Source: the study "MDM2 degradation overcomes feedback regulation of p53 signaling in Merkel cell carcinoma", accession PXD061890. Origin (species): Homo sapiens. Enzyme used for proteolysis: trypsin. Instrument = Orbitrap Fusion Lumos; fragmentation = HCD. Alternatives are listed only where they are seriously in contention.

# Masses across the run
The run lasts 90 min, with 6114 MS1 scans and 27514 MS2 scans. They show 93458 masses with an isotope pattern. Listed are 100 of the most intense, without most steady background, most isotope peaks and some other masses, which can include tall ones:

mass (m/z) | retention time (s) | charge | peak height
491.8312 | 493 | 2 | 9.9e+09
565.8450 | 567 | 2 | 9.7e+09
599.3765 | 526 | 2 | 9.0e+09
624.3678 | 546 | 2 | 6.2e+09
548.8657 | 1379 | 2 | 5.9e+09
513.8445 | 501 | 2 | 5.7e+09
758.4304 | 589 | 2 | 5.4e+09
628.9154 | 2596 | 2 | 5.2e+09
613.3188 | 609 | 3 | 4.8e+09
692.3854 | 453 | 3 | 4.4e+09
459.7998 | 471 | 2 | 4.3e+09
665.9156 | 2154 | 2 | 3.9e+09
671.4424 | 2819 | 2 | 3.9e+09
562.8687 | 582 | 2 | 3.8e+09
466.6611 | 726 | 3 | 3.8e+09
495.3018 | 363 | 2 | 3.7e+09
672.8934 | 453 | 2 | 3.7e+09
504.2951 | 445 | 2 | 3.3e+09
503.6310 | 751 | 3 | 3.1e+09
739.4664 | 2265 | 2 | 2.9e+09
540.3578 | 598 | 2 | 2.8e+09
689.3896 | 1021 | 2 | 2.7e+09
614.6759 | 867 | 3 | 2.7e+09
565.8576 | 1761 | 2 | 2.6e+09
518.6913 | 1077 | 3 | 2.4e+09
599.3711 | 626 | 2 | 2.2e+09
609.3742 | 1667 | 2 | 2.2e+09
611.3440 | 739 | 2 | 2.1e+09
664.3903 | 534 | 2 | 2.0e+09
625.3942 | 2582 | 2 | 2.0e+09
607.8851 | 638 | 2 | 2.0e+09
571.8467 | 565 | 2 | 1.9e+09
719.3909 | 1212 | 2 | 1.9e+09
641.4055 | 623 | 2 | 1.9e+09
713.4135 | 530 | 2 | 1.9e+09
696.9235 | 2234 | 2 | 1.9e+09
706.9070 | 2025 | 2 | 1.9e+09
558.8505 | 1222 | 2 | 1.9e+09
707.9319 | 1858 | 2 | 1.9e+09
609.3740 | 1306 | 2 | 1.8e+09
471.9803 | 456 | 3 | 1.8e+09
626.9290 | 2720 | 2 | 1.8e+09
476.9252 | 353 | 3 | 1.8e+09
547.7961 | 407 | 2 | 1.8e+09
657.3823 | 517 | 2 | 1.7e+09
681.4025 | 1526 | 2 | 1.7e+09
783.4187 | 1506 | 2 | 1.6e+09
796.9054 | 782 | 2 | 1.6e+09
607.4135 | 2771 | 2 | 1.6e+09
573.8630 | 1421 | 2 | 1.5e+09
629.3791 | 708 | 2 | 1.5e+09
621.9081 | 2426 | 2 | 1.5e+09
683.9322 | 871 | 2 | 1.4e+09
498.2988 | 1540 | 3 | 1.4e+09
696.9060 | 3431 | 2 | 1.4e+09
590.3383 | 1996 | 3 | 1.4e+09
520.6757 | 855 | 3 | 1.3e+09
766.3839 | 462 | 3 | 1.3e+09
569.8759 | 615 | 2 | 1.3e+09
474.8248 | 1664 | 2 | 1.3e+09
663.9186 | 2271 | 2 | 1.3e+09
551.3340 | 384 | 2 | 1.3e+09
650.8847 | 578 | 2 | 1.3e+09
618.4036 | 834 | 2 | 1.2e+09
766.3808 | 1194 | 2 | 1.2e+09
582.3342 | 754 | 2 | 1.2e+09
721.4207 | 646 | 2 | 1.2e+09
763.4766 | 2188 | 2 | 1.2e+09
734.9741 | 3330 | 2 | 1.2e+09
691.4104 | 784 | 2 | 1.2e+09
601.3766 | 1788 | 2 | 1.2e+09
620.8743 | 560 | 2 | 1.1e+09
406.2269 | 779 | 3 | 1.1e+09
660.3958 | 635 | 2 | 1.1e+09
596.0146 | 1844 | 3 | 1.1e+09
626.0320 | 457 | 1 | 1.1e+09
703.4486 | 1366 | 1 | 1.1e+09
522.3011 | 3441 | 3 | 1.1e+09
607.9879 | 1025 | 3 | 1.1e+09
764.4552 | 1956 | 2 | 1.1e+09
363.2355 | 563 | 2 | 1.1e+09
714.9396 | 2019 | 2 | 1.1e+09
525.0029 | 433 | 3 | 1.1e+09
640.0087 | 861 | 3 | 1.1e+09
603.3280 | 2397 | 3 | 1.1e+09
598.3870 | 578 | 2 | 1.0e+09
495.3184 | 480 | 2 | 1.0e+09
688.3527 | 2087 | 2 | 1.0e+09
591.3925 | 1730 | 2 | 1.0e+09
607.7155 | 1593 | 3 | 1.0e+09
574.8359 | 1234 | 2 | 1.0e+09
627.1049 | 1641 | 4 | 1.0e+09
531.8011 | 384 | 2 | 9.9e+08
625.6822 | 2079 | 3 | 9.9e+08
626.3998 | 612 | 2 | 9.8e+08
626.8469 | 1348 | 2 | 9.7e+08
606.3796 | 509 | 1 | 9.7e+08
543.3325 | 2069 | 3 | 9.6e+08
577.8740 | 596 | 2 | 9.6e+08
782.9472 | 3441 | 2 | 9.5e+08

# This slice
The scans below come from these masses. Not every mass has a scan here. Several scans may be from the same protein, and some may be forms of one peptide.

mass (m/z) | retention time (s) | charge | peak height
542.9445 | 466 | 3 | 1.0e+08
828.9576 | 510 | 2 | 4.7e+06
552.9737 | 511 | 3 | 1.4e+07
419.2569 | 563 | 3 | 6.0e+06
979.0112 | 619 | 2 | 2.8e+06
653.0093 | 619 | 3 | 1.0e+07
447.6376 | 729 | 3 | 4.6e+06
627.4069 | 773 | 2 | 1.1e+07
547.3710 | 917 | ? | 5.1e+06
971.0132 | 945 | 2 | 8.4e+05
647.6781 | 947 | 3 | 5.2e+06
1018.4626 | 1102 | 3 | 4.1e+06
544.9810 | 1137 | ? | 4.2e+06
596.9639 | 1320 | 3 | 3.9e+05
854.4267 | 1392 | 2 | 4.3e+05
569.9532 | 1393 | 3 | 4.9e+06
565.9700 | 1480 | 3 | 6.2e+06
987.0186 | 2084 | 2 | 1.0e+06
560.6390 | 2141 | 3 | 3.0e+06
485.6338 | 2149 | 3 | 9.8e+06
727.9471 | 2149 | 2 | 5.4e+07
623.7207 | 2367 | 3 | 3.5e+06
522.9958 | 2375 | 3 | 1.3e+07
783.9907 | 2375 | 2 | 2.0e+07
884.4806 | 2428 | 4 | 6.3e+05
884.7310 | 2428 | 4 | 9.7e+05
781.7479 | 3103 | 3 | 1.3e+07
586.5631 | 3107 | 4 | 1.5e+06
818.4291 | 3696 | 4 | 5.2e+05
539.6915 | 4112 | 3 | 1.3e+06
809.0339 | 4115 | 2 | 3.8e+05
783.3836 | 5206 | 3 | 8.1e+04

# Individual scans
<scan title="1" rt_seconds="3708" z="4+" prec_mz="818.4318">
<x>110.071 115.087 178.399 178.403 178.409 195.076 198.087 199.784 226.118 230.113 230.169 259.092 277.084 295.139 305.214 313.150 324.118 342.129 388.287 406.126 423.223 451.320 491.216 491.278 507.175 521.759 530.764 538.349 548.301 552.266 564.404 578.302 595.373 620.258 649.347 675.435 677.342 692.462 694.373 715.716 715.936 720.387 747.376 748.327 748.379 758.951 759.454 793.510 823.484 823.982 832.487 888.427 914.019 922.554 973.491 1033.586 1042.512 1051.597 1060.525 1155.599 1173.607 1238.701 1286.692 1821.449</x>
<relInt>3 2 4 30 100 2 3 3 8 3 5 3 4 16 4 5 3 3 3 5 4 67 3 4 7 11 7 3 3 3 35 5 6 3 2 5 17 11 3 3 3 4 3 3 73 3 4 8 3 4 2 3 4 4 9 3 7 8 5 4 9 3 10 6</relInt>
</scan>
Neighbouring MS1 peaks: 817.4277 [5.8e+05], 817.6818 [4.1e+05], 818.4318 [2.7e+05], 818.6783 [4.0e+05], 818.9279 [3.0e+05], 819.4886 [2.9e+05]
Peptide candidates:
  (+304.21)-GEGEAPQSLLTM(+15.99)EEIQSVEETQIK(+304.21): 0.99
Protein: Beta-adrenergic receptor kinase 1 (GRK2, P25098)
Annotation:
internal PQ: 226.118
internal TQ: 230.113
internal EE: 259.092
internal M(+15.99)E: 277.084
internal PQS-H2O: 295.139
tag ion: 305.214
internal PQS: 313.150
internal M(+15.99)EE: 406.126
y1: 451.320
internal LTM(+15.99)E: 491.216
b2: 491.278
internal TM(+15.99)EE: 507.175
b3: 548.301
y2: 564.404
a4: 649.347
y3-NH3: 675.435
b4: 677.342
y3: 692.462
a5: 720.387
b5: 748.379
y4: 793.510
y5: 922.554
b7: 973.491
y6-H2O: 1033.586
b8-H2O: 1042.512
y6: 1051.597
b8: 1060.525
b9-H2O: 1155.599
b9: 1173.607
b10: 1286.692

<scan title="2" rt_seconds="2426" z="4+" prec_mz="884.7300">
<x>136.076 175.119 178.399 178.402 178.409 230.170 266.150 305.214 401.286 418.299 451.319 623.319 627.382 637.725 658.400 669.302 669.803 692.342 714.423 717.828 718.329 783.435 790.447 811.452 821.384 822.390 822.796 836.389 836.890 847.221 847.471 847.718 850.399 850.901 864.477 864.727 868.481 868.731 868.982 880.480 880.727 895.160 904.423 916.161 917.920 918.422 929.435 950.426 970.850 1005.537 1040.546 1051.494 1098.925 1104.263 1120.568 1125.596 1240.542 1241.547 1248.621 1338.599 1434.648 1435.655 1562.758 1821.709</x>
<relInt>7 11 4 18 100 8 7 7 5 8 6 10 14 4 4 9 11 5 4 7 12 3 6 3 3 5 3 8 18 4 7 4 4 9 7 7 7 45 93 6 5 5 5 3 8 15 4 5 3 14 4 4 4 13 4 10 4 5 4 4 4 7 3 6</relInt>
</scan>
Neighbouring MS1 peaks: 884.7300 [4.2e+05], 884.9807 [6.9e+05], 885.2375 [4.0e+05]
Peptide candidates:
  (+304.21)-LYTEK(+304.21)AYK(+304.21)TEM(+15.99)QDNTYPEILR via the M+1 peak: 0.90
Protein: ATP-dependent RNA helicase DHX15 (DHX15, O43143)
Annotation:
imm. Y: 136.076
y1: 175.119
tag ion: 305.214
y3: 401.286
b1: 418.299
y5: 627.382
y6: 790.447
b4: 811.452
p-CH4SO++++: 868.481
p-CH4SO++++ M+1: 868.731
p-CH4SO++++ M+2: 868.982
y8: 1005.537
y9: 1120.568
y10: 1248.621

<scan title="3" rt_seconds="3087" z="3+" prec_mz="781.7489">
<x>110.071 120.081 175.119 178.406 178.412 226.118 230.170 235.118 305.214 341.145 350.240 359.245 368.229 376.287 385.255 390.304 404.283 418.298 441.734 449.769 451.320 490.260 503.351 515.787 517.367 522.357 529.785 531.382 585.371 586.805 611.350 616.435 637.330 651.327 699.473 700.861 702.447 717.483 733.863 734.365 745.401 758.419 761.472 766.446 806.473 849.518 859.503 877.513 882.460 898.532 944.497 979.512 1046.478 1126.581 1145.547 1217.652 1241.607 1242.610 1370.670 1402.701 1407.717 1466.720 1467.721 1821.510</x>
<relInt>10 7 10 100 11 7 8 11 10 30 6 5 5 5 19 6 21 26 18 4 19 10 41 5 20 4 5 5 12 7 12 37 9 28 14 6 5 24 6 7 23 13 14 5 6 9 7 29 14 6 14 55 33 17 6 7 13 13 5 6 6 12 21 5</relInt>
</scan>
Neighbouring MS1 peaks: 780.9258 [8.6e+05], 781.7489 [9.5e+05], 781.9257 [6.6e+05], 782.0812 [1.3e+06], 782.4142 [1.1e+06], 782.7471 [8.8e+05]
Peptide candidates:
  (+304.21)-VVITC(+57.02)PQDFPHC(+57.02)SIPLR: 0.99
Protein: Mediator of DNA damage checkpoint protein 1 (MDC1, Q14676)
Annotation:
imm. H: 110.071
imm. F: 120.081
y1: 175.119
internal PQ: 226.118
internal PH: 235.118
tag ion: 305.214
internal PQD: 341.145
y3-NH3: 368.229
a1: 376.287
y3: 385.255
b1: 404.283
y7++: 441.734
y8++: 490.260
b2: 503.351
y5: 585.371
b3: 616.435
b4-H2O: 699.473
b4: 717.483
y12++: 733.863
y12++ M+1: 734.365
y6: 745.401
a5: 849.518
b5-H2O: 859.503
b5: 877.513
y7: 882.460
y8: 979.512
y9: 1126.581
b8: 1217.652
y10: 1241.607
y10 M+1: 1242.610
y12: 1466.720

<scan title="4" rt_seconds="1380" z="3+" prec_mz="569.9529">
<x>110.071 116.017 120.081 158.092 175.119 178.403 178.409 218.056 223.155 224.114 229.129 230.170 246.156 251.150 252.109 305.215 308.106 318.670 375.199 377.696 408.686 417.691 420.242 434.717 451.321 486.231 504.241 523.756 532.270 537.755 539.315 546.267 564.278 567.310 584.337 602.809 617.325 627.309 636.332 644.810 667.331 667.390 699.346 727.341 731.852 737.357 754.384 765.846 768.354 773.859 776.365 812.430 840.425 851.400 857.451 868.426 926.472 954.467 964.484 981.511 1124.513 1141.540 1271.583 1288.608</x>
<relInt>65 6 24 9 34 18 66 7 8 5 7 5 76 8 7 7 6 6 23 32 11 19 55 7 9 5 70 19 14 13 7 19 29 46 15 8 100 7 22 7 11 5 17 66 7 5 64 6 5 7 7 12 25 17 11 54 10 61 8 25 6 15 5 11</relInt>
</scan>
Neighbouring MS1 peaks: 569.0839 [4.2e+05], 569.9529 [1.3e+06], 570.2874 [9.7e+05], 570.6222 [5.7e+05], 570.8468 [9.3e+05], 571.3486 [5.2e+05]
Peptide candidates:
  (+304.21)-DFC(+57.02)LNHLEEAR: 0.99
Protein: Beta-adrenergic receptor kinase 1 (GRK2, P25098)
Annotation:
imm. H: 110.071
imm. F: 120.081
y1-NH3: 158.092
y1: 175.119
internal HL-CO: 223.155
internal NH-CO: 224.114
y2-NH3: 229.129
y2: 246.156
internal HL: 251.150
internal NH: 252.109
tag ion: 305.215
internal FC(+57.02): 308.106
y3: 375.199
y6++: 377.696
b1: 420.242
y7++: 434.717
y4-H2O: 486.231
y4: 504.241
b6-NH3++: 537.755
a2: 539.315
b6++: 546.267
p-NH3+++: 564.278
b2: 567.310
b7++: 602.809
y5: 617.325
y10++: 644.810
b8++: 667.331
a3: 699.346
b3: 727.341
b9++: 731.852
y6-NH3: 737.357
y6: 754.384
a4: 812.430
b4: 840.425
y7-NH3: 851.400
y7: 868.426
a5: 926.472
b5: 954.467
y8-NH3: 964.484
y8: 981.511
y9-NH3: 1124.513
y9: 1141.540
y10-NH3: 1271.583
y10: 1288.608

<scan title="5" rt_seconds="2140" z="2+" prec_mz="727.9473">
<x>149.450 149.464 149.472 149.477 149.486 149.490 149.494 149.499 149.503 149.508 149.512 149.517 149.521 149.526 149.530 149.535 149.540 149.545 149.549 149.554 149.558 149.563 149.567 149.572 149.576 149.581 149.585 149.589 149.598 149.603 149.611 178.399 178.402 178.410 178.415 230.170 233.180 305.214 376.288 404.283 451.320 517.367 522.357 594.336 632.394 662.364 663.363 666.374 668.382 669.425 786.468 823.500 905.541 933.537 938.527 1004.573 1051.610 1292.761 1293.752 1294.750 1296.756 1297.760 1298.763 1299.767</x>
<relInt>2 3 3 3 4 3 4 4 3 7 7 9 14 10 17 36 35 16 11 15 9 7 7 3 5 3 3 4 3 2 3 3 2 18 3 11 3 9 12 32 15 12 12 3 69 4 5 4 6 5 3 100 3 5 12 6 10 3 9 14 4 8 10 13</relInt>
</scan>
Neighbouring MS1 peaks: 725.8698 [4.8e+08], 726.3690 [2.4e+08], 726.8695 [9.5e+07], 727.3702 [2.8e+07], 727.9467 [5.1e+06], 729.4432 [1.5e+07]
Peptide candidates:
  (+304.21)-VIDPGFAK(+304.21): 0.99
Protein: ATP-dependent RNA helicase DHX15 (DHX15, O43143)
Annotation:
tag ion: 305.214
a1: 376.288
b1: 404.283
y1: 451.320
b2: 517.367
y2: 522.357
b3: 632.394
y3: 669.425
b5: 786.468
y5: 823.500
a6: 905.541
b6: 933.537
y6: 938.527
b7: 1004.573
y7: 1051.610

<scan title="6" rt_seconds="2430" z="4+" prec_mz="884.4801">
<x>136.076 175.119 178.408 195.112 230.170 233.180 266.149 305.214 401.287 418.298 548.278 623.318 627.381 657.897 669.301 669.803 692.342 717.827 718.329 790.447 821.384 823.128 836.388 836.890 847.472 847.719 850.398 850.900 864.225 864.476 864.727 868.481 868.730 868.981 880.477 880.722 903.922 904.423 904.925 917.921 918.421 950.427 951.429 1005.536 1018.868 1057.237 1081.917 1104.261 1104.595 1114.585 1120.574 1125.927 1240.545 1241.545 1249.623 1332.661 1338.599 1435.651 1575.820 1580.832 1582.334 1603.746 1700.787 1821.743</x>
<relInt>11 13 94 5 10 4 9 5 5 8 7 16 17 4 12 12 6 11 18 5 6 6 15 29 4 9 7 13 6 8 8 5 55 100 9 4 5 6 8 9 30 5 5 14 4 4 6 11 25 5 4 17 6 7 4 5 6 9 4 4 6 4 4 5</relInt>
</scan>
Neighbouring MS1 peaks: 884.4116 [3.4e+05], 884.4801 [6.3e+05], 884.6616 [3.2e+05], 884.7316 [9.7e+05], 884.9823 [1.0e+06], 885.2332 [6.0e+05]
Peptide candidates:
  (+304.21)-LYTEK(+304.21)AYK(+304.21)TEM(+15.99)QDNTYPEILR: 0.90
Protein: ATP-dependent RNA helicase DHX15 (DHX15, O43143)
Annotation:
imm. Y: 136.076
y1: 175.119
tag ion: 305.214
y3: 401.287
b1: 418.298
y5: 627.381
b6++: 657.897
y6: 790.447
p-CH4SO++++: 868.481
y8: 1005.536

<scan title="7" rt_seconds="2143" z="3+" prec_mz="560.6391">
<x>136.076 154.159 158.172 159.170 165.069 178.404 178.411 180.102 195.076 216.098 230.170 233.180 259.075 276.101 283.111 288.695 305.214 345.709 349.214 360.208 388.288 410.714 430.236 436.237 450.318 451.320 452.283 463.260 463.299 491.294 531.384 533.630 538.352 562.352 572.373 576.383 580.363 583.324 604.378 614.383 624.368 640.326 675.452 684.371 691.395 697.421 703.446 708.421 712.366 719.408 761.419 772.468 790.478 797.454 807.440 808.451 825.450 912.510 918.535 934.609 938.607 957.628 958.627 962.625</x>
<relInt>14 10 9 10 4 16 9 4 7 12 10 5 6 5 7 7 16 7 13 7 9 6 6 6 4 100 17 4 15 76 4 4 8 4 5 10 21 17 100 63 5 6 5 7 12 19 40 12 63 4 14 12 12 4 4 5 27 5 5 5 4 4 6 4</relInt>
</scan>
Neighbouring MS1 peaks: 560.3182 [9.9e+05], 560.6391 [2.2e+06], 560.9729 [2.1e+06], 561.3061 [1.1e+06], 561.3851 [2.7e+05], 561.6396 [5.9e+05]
Peptide candidates:
  (+304.21)-FMELM(+15.99)QEK(+304.21): 0.99
Protein: Golgin subfamily A member 2 (GOLGA2, Q08379)
Annotation:
tag ion: 305.214
y3-H2O++: 345.709
y1: 451.320
b1: 452.283
y2-H2O: 562.352
y2: 580.363
b2: 583.324
a3: 684.371
y3-NH3: 691.395
y3: 708.421
b3: 712.366
a4: 797.454
b4-H2O: 807.440
b4: 825.450

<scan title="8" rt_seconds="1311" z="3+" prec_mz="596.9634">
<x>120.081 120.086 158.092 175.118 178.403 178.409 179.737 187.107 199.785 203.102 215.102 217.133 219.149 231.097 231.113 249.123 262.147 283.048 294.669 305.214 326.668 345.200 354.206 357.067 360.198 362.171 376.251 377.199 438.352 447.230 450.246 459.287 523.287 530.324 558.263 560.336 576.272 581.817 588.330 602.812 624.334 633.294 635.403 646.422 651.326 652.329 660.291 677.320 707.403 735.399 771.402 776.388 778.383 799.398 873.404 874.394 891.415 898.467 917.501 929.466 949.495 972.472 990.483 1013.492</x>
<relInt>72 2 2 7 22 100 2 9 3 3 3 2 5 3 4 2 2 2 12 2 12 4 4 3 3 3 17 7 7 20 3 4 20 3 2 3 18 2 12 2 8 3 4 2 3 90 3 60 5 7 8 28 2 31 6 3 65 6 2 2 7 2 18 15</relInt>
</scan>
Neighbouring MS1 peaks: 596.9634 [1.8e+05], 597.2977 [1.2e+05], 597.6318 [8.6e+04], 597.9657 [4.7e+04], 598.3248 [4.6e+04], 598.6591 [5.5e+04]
Peptide candidates:
  (+304.21)-AM(+15.99)EFVDVTESNAR: 0.99
Protein: Glutamine amidotransferase-like class 1 domain-containing protein 1 (GATD1, Q8NB37)
Annotation:
imm. F: 120.081
y1-NH3: 158.092
y1: 175.118
internal VD-CO: 187.107
internal TE-CO: 203.102
internal VD: 215.102
internal TE: 231.097
tag ion: 305.214
y3: 360.198
internal FVD: 362.171
b1: 376.251
y4: 447.230
b2-CH4SO: 459.287
b2: 523.287
y5-H2O: 558.263
y5: 576.272
b3-CH4SO: 588.330
a3: 624.334
b3: 652.329
y6-NH3: 660.291
y6: 677.320
b4-CH4SO: 735.399
a4: 771.402
y7: 776.388
b4: 799.398
y8-H2O: 873.404
y8-NH3: 874.394
y8: 891.415
b5: 898.467
b6-CH4SO: 949.495
y9-H2O: 972.472
y9: 990.483
b6: 1013.492

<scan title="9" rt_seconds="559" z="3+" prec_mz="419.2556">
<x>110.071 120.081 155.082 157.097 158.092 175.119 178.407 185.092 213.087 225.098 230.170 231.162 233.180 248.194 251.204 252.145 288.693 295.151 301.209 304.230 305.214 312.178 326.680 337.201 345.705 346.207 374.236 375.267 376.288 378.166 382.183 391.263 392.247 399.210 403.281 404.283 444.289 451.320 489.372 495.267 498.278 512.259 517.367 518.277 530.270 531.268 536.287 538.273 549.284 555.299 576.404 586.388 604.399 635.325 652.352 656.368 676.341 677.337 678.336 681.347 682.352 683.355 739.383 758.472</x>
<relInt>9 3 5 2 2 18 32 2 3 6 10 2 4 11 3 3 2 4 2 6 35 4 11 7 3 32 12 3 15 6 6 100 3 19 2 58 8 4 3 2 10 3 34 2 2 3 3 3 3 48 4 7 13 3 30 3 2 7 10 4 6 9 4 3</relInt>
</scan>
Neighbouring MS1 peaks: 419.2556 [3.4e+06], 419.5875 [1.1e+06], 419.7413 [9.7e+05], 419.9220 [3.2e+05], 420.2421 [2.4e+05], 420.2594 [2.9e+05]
Peptide candidates:
  (+304.21)-VLSPGVSHR: 0.90
Protein: Mediator of DNA damage checkpoint protein 1 (MDC1, Q14676)
Annotation:
imm. H: 110.071
internal PG: 155.082
internal GV: 157.097
y1-NH3: 158.092
y1: 175.119
internal SP: 185.092
internal SH: 225.098
y2-NH3: 295.151
tag ion: 305.214
y2: 312.178
y6++: 326.680
a1: 376.288
y3-NH3: 382.183
y3: 399.210
b1: 404.283
a2: 489.372
y4: 498.278
b2: 517.367
y5-NH3: 538.273
y5: 555.299
a3: 576.404
b3-H2O: 586.388
b3: 604.399
y6-NH3: 635.325
y6: 652.352
y7: 739.383
b5: 758.472

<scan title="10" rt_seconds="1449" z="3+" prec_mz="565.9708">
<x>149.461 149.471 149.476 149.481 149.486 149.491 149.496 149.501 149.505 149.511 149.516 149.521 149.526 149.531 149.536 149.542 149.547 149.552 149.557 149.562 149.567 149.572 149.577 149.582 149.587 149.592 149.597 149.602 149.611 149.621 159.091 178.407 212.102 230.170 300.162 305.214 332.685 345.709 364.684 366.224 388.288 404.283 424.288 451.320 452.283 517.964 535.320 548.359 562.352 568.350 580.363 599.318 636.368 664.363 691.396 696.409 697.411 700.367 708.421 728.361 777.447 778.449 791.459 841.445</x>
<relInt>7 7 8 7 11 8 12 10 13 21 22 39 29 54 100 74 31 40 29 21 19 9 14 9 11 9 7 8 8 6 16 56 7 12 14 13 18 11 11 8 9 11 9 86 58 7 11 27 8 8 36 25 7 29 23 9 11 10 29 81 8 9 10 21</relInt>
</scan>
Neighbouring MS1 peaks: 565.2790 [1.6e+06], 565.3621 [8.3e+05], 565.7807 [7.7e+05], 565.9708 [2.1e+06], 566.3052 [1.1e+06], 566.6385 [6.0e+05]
Relative to scan 7, the neutral mass is about 16.00 Da heavier. Shared peaks include that scan's b1, y1, y2 and y3. Moved by the same mass: that scan's b2 to 599.318, b3 to 728.361, b4 to 841.445.
Peptide candidates:
  (+304.21)-FM(+15.99)ELM(+15.99)QEK(+304.21): 0.99
Protein: Golgin subfamily A member 2 (GOLGA2, Q08379)
Annotation:
tag ion: 305.214
y3-H2O++: 345.709
a1: 424.288
y1: 451.320
b1: 452.283
b2-CH4SO: 535.320
y2-H2O: 562.352
y2: 580.363
b2: 599.318
b3-CH4SO: 664.363
y3-NH3: 691.396
a3: 700.367
y3: 708.421
b3: 728.361
b4-CH4SO: 777.447
y4-CH4SO: 791.459
b4: 841.445

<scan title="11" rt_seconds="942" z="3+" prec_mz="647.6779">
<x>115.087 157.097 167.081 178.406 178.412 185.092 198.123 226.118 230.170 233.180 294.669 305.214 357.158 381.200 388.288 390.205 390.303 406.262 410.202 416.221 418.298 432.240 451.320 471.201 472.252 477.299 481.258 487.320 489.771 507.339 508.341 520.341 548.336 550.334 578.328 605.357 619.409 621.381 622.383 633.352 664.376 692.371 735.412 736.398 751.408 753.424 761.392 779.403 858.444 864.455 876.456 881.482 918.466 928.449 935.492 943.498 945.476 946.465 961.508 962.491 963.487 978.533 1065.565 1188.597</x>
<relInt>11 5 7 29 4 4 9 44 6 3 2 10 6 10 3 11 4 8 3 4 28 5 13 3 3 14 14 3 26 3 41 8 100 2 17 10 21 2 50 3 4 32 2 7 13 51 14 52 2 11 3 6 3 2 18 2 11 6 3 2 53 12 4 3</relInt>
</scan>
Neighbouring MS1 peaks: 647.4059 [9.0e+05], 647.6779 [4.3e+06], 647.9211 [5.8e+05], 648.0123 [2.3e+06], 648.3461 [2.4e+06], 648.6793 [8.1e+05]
Peptide candidates:
  (+304.21)-LC(+57.02)NSPSPQMNGK(+304.21): 0.99
Protein: Thrombospondin-1 (THBS1, P07996)
Annotation:
internal SP-CO: 157.097
internal SP-H2O: 167.081
internal SP: 185.092
internal PQ-CO: 198.123
internal PQ: 226.118
tag ion: 305.214
internal PQM: 357.158
a1: 390.303
internal PSPQ: 410.202
b1: 418.298
y1: 451.320
internal PQMN: 471.201
y6-NH3++: 481.258
y6++: 489.771
y2: 508.341
a2: 550.334
b2: 578.328
y3-NH3: 605.357
y3: 622.383
a3: 664.376
b3: 692.371
y4-H2O: 735.412
y4-NH3: 736.398
a4: 751.408
y4: 753.424
b4-H2O: 761.392
b4: 779.403
b5-H2O: 858.444
y5-NH3: 864.455
b5: 876.456
y5: 881.482
a6: 935.492
b6-H2O: 945.476
b6-NH3: 946.465
y6-NH3: 961.508
b6: 963.487
y6: 978.533
y7: 1065.565
b8: 1188.597

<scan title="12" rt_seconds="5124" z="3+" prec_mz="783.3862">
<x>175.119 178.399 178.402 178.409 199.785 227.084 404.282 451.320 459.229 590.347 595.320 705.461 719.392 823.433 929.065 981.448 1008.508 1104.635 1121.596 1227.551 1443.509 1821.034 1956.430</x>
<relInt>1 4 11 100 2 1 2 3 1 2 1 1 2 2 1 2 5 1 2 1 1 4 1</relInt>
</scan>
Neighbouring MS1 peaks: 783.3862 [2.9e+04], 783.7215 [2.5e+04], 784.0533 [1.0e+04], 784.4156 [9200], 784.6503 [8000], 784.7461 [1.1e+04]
Peptide candidates:
  (+304.21)-VADEM(+15.99)DVM(+15.99)LGQEVGYSIR: 0.90
Protein: ATP-dependent RNA helicase DHX15 (DHX15, O43143)
Annotation:
y1: 175.119
b1: 404.282
b3: 590.347
y5: 595.320
b4: 719.392
y7: 823.433
b6: 981.448
y9: 1008.508
y10: 1121.596
b8: 1227.551

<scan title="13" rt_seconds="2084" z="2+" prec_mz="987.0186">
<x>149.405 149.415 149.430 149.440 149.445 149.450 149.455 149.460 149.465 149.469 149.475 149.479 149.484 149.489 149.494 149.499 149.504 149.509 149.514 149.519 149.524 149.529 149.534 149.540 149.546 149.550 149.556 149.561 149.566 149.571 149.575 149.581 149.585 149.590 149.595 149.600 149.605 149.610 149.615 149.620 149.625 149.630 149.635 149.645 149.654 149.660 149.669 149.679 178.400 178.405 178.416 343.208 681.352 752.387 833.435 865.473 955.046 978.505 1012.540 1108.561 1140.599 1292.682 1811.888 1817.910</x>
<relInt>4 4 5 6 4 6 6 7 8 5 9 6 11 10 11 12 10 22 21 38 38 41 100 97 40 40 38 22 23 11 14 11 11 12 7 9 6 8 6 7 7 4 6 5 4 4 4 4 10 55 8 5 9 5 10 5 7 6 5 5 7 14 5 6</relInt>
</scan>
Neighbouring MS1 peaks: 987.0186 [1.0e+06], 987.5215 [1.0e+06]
Peptide candidates:
  (+304.21)-NFDALFQPQQHPAR: 0.60
Protein: Phenylalanine--tRNA ligase alpha subunit (FARSA, Q9Y285), if the peptide is right
Annotation:
y3: 343.208
b3: 681.352
b4: 752.387
y7: 833.435
b5: 865.473
p-NH3++: 978.505
b6: 1012.540
y9: 1108.561
b7: 1140.599
y11: 1292.682

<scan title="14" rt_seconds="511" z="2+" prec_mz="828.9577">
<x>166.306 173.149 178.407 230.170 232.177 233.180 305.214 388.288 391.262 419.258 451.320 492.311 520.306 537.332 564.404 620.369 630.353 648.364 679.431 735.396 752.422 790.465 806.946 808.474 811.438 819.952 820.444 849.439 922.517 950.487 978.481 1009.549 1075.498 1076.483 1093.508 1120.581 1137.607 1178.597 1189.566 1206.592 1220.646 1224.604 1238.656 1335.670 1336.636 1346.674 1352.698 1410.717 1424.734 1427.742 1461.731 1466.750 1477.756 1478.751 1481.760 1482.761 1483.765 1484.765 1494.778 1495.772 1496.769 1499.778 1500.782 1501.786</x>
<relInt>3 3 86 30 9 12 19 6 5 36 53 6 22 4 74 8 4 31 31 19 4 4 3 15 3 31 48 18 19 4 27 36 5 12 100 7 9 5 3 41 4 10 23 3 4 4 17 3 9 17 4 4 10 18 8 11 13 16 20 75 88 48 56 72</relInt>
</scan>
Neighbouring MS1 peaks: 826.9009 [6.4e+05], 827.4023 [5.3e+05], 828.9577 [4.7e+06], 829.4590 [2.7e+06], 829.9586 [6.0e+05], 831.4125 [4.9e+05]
Peptide candidates:
  (+304.21)-NTQSNEDLK(+304.21): 0.99
Protein: Golgin subfamily A member 2 (GOLGA2, Q08379)
Annotation:
tag ion: 305.214
a1: 391.262
b1: 419.258
y1: 451.320
a2: 492.311
b2: 520.306
y2: 564.404
a3: 620.369
b3-H2O: 630.353
b3: 648.364
y3: 679.431
b4: 735.396
y4-H2O: 790.465
y4: 808.474
p-H2O++: 819.952
p-NH3++: 820.444
b5: 849.439
y5: 922.517
a6: 950.487
b6: 978.481
y6: 1009.549
b7-H2O: 1075.498
b7-NH3: 1076.483
b7: 1093.508
y7-NH3: 1120.581
y7: 1137.607
a8: 1178.597
b8-NH3: 1189.566
b8: 1206.592
y8-H2O: 1220.646
y8: 1238.656

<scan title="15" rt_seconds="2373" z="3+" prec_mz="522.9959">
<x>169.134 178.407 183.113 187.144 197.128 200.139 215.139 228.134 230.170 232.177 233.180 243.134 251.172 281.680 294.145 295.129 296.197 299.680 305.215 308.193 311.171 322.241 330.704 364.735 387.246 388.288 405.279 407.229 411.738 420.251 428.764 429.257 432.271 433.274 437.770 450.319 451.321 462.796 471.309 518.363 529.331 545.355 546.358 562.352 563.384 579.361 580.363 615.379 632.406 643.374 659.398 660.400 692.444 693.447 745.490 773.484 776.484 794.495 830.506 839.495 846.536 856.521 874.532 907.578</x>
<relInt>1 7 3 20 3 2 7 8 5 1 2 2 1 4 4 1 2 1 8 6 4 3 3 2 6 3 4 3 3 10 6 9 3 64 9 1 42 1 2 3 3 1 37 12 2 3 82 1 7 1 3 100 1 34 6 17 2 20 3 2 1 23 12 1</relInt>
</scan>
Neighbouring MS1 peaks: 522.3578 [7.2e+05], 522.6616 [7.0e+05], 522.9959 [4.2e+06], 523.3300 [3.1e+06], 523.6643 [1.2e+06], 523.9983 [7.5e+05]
Peptide candidates:
  (+304.21)-QLNITIEK(+304.21): 0.99
Protein: Golgin subfamily A member 2 (GOLGA2, Q08379)
Annotation:
internal IT-CO: 187.144
internal IT-H2O: 197.128
internal LN-CO: 200.139
internal IT: 215.139
internal LN: 228.134
internal IE: 243.134
y2-H2O++: 281.680
tag ion: 305.215
a1: 405.279
b1: 433.274
y1: 451.321
a2: 518.363
b2-NH3: 529.331
b2: 546.358
y2-H2O: 562.352
y2: 580.363
a3: 632.406
b3-NH3: 643.374
b3: 660.400
y3: 693.447
a4: 745.490
b4: 773.484
y4-H2O: 776.484
y4: 794.495
a5: 846.536
b5-H2O: 856.521
b5: 874.532
y5: 907.578

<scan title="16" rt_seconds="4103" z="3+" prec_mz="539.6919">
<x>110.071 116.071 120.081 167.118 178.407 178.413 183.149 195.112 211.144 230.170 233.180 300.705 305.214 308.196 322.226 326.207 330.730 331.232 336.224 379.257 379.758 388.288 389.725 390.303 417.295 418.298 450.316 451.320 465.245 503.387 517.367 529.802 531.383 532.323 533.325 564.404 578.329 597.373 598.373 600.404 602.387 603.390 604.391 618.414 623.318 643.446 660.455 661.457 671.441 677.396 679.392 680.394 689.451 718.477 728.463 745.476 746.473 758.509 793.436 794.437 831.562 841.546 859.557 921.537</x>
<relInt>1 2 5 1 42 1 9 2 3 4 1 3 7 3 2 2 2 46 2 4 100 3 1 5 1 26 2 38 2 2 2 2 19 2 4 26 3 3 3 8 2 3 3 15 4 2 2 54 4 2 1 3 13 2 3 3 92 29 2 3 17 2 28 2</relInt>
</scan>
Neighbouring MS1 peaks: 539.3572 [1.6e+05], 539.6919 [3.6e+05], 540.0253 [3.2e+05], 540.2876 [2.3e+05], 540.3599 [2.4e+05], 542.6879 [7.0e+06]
Peptide candidates:
  (+304.21)-LISAGLPPLK(+304.21): 0.99
Protein: ATP-dependent RNA helicase DHX15 (DHX15, O43143)
Annotation:
internal PP-CO: 167.118
internal LP-CO: 183.149
internal PP: 195.112
internal LP: 211.144
tag ion: 305.214
internal LPP: 308.196
y3++: 331.232
y4++: 379.758
a1: 390.303
b1: 418.298
y1: 451.320
a2: 503.387
b2: 531.383
y2: 564.404
b3-H2O: 600.404
b3: 618.414
y3-H2O: 643.446
y3: 661.457
b4-H2O: 671.441
b4: 689.451
a5: 718.477
b5-H2O: 728.463
b5: 746.473
y4: 758.509
a6: 831.562
b6-H2O: 841.546
b6: 859.557

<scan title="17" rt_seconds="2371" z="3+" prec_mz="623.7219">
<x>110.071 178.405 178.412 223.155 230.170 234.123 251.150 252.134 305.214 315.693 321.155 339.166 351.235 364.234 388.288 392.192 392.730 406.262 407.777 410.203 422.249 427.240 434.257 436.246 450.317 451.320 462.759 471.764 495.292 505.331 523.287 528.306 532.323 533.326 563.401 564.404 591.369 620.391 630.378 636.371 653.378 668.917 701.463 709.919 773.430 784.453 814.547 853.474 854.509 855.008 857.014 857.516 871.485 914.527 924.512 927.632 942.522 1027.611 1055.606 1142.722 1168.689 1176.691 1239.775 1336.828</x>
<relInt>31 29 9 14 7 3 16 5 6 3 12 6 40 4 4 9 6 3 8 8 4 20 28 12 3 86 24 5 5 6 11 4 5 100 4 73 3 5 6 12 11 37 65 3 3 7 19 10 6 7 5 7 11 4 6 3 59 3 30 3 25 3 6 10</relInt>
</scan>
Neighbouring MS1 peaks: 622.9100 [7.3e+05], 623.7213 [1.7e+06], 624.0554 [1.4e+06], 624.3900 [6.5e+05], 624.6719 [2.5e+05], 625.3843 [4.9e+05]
Peptide candidates:
  (+304.21)-EVPPGSAIIHIK(+304.21): 0.99
Protein: Mediator of DNA damage checkpoint protein 1 (MDC1, Q14676)
Annotation:
imm. H: 110.071
internal IH-CO: 223.155
internal IH: 251.150
internal PPG: 252.134
tag ion: 305.214
internal PPGS: 339.166
y3++: 351.235
internal IIH: 364.234
a1: 406.262
y4++: 407.777
internal PPGSA: 410.203
b1: 434.257
y1: 451.320
a2: 505.331
internal PPGSAI: 523.287
b2: 533.326
y2: 564.404
y9++: 620.391
b3: 630.378
b10++: 653.378
y10++: 668.917
y3: 701.463
b11++: 709.919
b5: 784.453
y4: 814.547
b6-H2O: 853.474
b6: 871.485
a7: 914.527
b7-H2O: 924.512
y5: 927.632
b7: 942.522
a8: 1027.611
b8: 1055.606
y8: 1142.722
b9: 1168.689
y9: 1239.775
y10: 1336.828

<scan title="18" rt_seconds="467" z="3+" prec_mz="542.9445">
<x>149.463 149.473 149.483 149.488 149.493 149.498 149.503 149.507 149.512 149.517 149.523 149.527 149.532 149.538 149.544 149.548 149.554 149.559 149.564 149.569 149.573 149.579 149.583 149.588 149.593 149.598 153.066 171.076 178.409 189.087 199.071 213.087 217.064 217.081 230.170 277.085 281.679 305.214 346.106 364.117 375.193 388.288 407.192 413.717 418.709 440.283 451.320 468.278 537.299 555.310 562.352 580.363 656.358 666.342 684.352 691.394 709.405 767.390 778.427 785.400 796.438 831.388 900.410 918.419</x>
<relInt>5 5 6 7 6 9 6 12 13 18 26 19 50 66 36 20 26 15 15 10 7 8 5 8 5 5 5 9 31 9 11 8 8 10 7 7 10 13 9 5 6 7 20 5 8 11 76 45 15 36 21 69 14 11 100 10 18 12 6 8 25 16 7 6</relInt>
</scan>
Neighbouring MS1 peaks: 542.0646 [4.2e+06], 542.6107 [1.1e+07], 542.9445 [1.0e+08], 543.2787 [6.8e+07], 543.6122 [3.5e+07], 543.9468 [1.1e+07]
Peptide candidates:
  (+304.21)-YSEM(+15.99)SEEK(+304.21): 0.99
Protein: U2 snRNP-associated SURP motif-containing protein (U2SURP, O15042)
Annotation:
internal SE-CO: 189.087
internal SE-H2O: 199.071
internal SE: 217.081
internal EM(+15.99): 277.085
y2-H2O++: 281.679
tag ion: 305.214
internal SEM(+15.99)-H2O: 346.106
internal SEM(+15.99): 364.117
a1: 440.283
y1: 451.320
b1: 468.278
b2-H2O: 537.299
b2: 555.310
y2-H2O: 562.352
y2: 580.363
a3: 656.358
b3-H2O: 666.342
b3: 684.352
y3-H2O: 691.394
y3: 709.405
b4-CH4SO: 767.390
y4-H2O: 778.427
y4: 796.438
b4: 831.388
b5-H2O: 900.410
b5: 918.419

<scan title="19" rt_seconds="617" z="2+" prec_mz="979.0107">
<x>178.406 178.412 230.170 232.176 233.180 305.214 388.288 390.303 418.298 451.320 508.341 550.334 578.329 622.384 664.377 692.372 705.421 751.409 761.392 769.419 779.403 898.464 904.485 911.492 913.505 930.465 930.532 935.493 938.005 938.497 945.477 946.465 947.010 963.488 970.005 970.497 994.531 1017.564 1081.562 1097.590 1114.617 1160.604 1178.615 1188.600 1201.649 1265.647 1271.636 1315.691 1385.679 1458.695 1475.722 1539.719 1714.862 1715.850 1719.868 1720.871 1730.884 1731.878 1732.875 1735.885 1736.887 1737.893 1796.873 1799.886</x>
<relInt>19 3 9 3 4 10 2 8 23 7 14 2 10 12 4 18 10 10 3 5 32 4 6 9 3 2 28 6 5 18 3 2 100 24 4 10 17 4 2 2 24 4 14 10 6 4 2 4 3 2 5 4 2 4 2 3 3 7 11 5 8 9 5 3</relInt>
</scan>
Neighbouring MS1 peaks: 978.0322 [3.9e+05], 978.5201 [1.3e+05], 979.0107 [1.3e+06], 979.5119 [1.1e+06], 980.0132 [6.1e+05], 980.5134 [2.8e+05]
Against scan 11, this peptide measures about 15.99 Da heavier. The peaks in common include scan 11's b2, b3, b4, b6, b8, y1, y2 and y3. Moved by the same mass: scan 11's y4 to 769.419, y6 to 994.531, y7 to 1081.562.
Peptide candidates:
  (+304.21)-LC(+57.02)NSPSPQM(+15.99)NGK(+304.21): 0.99
Protein: Thrombospondin-1 (THBS1, P07996)
Annotation:
tag ion: 305.214
a1: 390.303
b1: 418.298
y1: 451.320
y2: 508.341
a2: 550.334
b2: 578.329
y3: 622.384
a3: 664.377
b3: 692.372
y4-CH4SO: 705.421
y4-H2O: 751.409
b4-H2O: 761.392
y4: 769.419
b4: 779.403
y6-CH4SO: 930.532
a6: 935.493
b6-H2O: 945.477
b6-NH3: 946.465
p-CH4SO++: 947.010
b6: 963.488
p-H2O++: 970.005
p-NH3++: 970.497
y6: 994.531
y7-CH4SO: 1017.564
y7: 1081.562
y8-CH4SO: 1114.617
y8-H2O: 1160.604
y8: 1178.615
b8: 1188.600
y9-CH4SO: 1201.649
y9: 1265.647
b9-CH4SO: 1271.636
y10-CH4SO: 1315.691
b10-CH4SO: 1385.679
y11-CH4SO: 1475.722
y11: 1539.719

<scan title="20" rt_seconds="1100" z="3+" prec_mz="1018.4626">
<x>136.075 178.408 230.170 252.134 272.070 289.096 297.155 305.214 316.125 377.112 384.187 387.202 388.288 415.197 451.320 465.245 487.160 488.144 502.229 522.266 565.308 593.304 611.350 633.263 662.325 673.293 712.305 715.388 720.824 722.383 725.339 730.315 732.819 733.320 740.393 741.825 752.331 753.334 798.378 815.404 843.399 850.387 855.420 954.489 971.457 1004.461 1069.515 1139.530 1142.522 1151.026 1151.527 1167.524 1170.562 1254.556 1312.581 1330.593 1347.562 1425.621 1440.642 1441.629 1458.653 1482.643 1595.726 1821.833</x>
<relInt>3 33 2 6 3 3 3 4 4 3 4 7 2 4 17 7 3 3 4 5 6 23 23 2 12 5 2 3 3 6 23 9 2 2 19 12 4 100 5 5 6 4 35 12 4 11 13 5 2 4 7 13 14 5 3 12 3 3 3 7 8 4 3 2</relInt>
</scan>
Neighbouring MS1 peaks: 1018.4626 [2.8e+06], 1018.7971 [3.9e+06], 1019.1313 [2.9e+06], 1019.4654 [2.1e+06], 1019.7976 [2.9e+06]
Peptide candidates:
  (+304.21)-C(+57.02)GAC(+57.02)PPGYSGNGIQC(+57.02)TDVDEC(+57.02)K(+304.21): 0.99
Protein: Thrombospondin-1 (THBS1, P07996)
Annotation:
imm. Y: 136.075
internal PPG: 252.134
internal QC(+57.02): 289.096
tag ion: 305.214
internal SGNG: 316.125
internal C(+57.02)TD: 377.112
internal PPGY: 415.197
y1: 451.320
b1: 465.245
internal PPGYS: 502.229
b2: 522.266
a3: 565.308
b3: 593.304
y2: 611.350
y9-H2O++: 720.824
y3-H2O: 722.383
a4: 725.339
y3: 740.393
b4: 753.334
b5: 850.387
y4: 855.420
y5: 954.489
b7: 1004.461
y6: 1069.515
a8: 1139.530
y18-NH3++: 1142.522
y18++: 1151.026
y18++ M+1: 1151.527
b8: 1167.524
y7: 1170.562
b9: 1254.556
y8-H2O: 1312.581
y8: 1330.593
b11: 1425.621
y9-H2O: 1440.642
y9-NH3: 1441.629
y9: 1458.653
b12: 1482.643
b13: 1595.726

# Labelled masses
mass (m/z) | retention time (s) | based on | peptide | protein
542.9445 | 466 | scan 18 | (+304.21)-YSEM(+15.99)SEEK(+304.21) | U2SURP
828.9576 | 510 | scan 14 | (+304.21)-NTQSNEDLK(+304.21) | GOLGA2
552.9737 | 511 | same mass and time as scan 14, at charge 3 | (+304.21)-NTQSNEDLK(+304.21) | GOLGA2
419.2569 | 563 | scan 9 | (+304.21)-VLSPGVSHR | MDC1
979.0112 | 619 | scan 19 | (+304.21)-LC(+57.02)NSPSPQM(+15.99)NGK(+304.21) | THBS1
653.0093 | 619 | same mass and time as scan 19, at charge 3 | (+304.21)-LC(+57.02)NSPSPQM(+15.99)NGK(+304.21) | THBS1
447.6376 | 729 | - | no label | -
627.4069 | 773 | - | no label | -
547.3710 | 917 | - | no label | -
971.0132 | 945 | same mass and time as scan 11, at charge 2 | (+304.21)-LC(+57.02)NSPSPQMNGK(+304.21) | THBS1
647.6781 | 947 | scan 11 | (+304.21)-LC(+57.02)NSPSPQMNGK(+304.21) | THBS1
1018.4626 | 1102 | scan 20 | (+304.21)-C(+57.02)GAC(+57.02)PPGYSGNGIQC(+57.02)TDVDEC(+57.02)K(+304.21) | THBS1
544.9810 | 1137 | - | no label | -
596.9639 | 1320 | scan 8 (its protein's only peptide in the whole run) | (+304.21)-AM(+15.99)EFVDVTESNAR | GATD1 (rests on one peptide)
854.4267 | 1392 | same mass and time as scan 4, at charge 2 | (+304.21)-DFC(+57.02)LNHLEEAR | GRK2
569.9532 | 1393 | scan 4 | (+304.21)-DFC(+57.02)LNHLEEAR | GRK2
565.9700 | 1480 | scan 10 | (+304.21)-FM(+15.99)ELM(+15.99)QEK(+304.21) | GOLGA2
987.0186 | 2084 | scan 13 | (+304.21)-NFDALFQPQQHPAR (uncertain) | FARSA, if the peptide is right
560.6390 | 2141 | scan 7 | (+304.21)-FMELM(+15.99)QEK(+304.21) | GOLGA2
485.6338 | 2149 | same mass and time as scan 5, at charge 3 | (+304.21)-VIDPGFAK(+304.21) | DHX15
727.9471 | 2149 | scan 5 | (+304.21)-VIDPGFAK(+304.21) | DHX15
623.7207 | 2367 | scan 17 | (+304.21)-EVPPGSAIIHIK(+304.21) | MDC1
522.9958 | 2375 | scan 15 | (+304.21)-QLNITIEK(+304.21) | GOLGA2
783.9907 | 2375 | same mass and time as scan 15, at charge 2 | (+304.21)-QLNITIEK(+304.21) | GOLGA2
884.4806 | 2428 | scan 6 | (+304.21)-LYTEK(+304.21)AYK(+304.21)TEM(+15.99)QDNTYPEILR | DHX15
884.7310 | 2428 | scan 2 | (+304.21)-LYTEK(+304.21)AYK(+304.21)TEM(+15.99)QDNTYPEILR via the M+1 peak | DHX15
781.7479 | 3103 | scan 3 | (+304.21)-VVITC(+57.02)PQDFPHC(+57.02)SIPLR | MDC1
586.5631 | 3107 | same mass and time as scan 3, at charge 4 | (+304.21)-VVITC(+57.02)PQDFPHC(+57.02)SIPLR | MDC1
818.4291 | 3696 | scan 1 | (+304.21)-GEGEAPQSLLTM(+15.99)EEIQSVEETQIK(+304.21) | GRK2
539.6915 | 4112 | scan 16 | (+304.21)-LISAGLPPLK(+304.21) | DHX15
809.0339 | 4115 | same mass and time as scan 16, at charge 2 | (+304.21)-LISAGLPPLK(+304.21) | DHX15
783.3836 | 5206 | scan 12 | (+304.21)-VADEM(+15.99)DVM(+15.99)LGQEVGYSIR | DHX15

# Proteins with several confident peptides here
- Scans 1 and 4: 2 peptides of Beta-adrenergic receptor kinase 1 (GRK2, P25098). These scans cover residues 70-80 and 592-615 of its 689 residues.
- Scans 2, 5, 6, 12 and 16: 4 peptides of ATP-dependent RNA helicase DHX15 (DHX15, O43143). These scans cover residues 69-78, 205-222, 436-443 and 484-504 of its 795 residues.
- Scans 3, 9 and 17: 3 peptides of Mediator of DNA damage checkpoint protein 1 (MDC1, Q14676). These scans cover residues 106-114, 528-539 and 2038-2054 of its 2089 residues.
- Scans 7, 10, 14 and 15: 3 peptides of Golgin subfamily A member 2 (GOLGA2, Q08379). These scans cover residues 179-186, 303-311 and 812-819 of its 1002 residues.
- Scans 11, 19 and 20: 2 peptides of Thrombospondin-1 (THBS1, P07996). These scans cover residues 461-472 and 572-593 of its 1170 residues.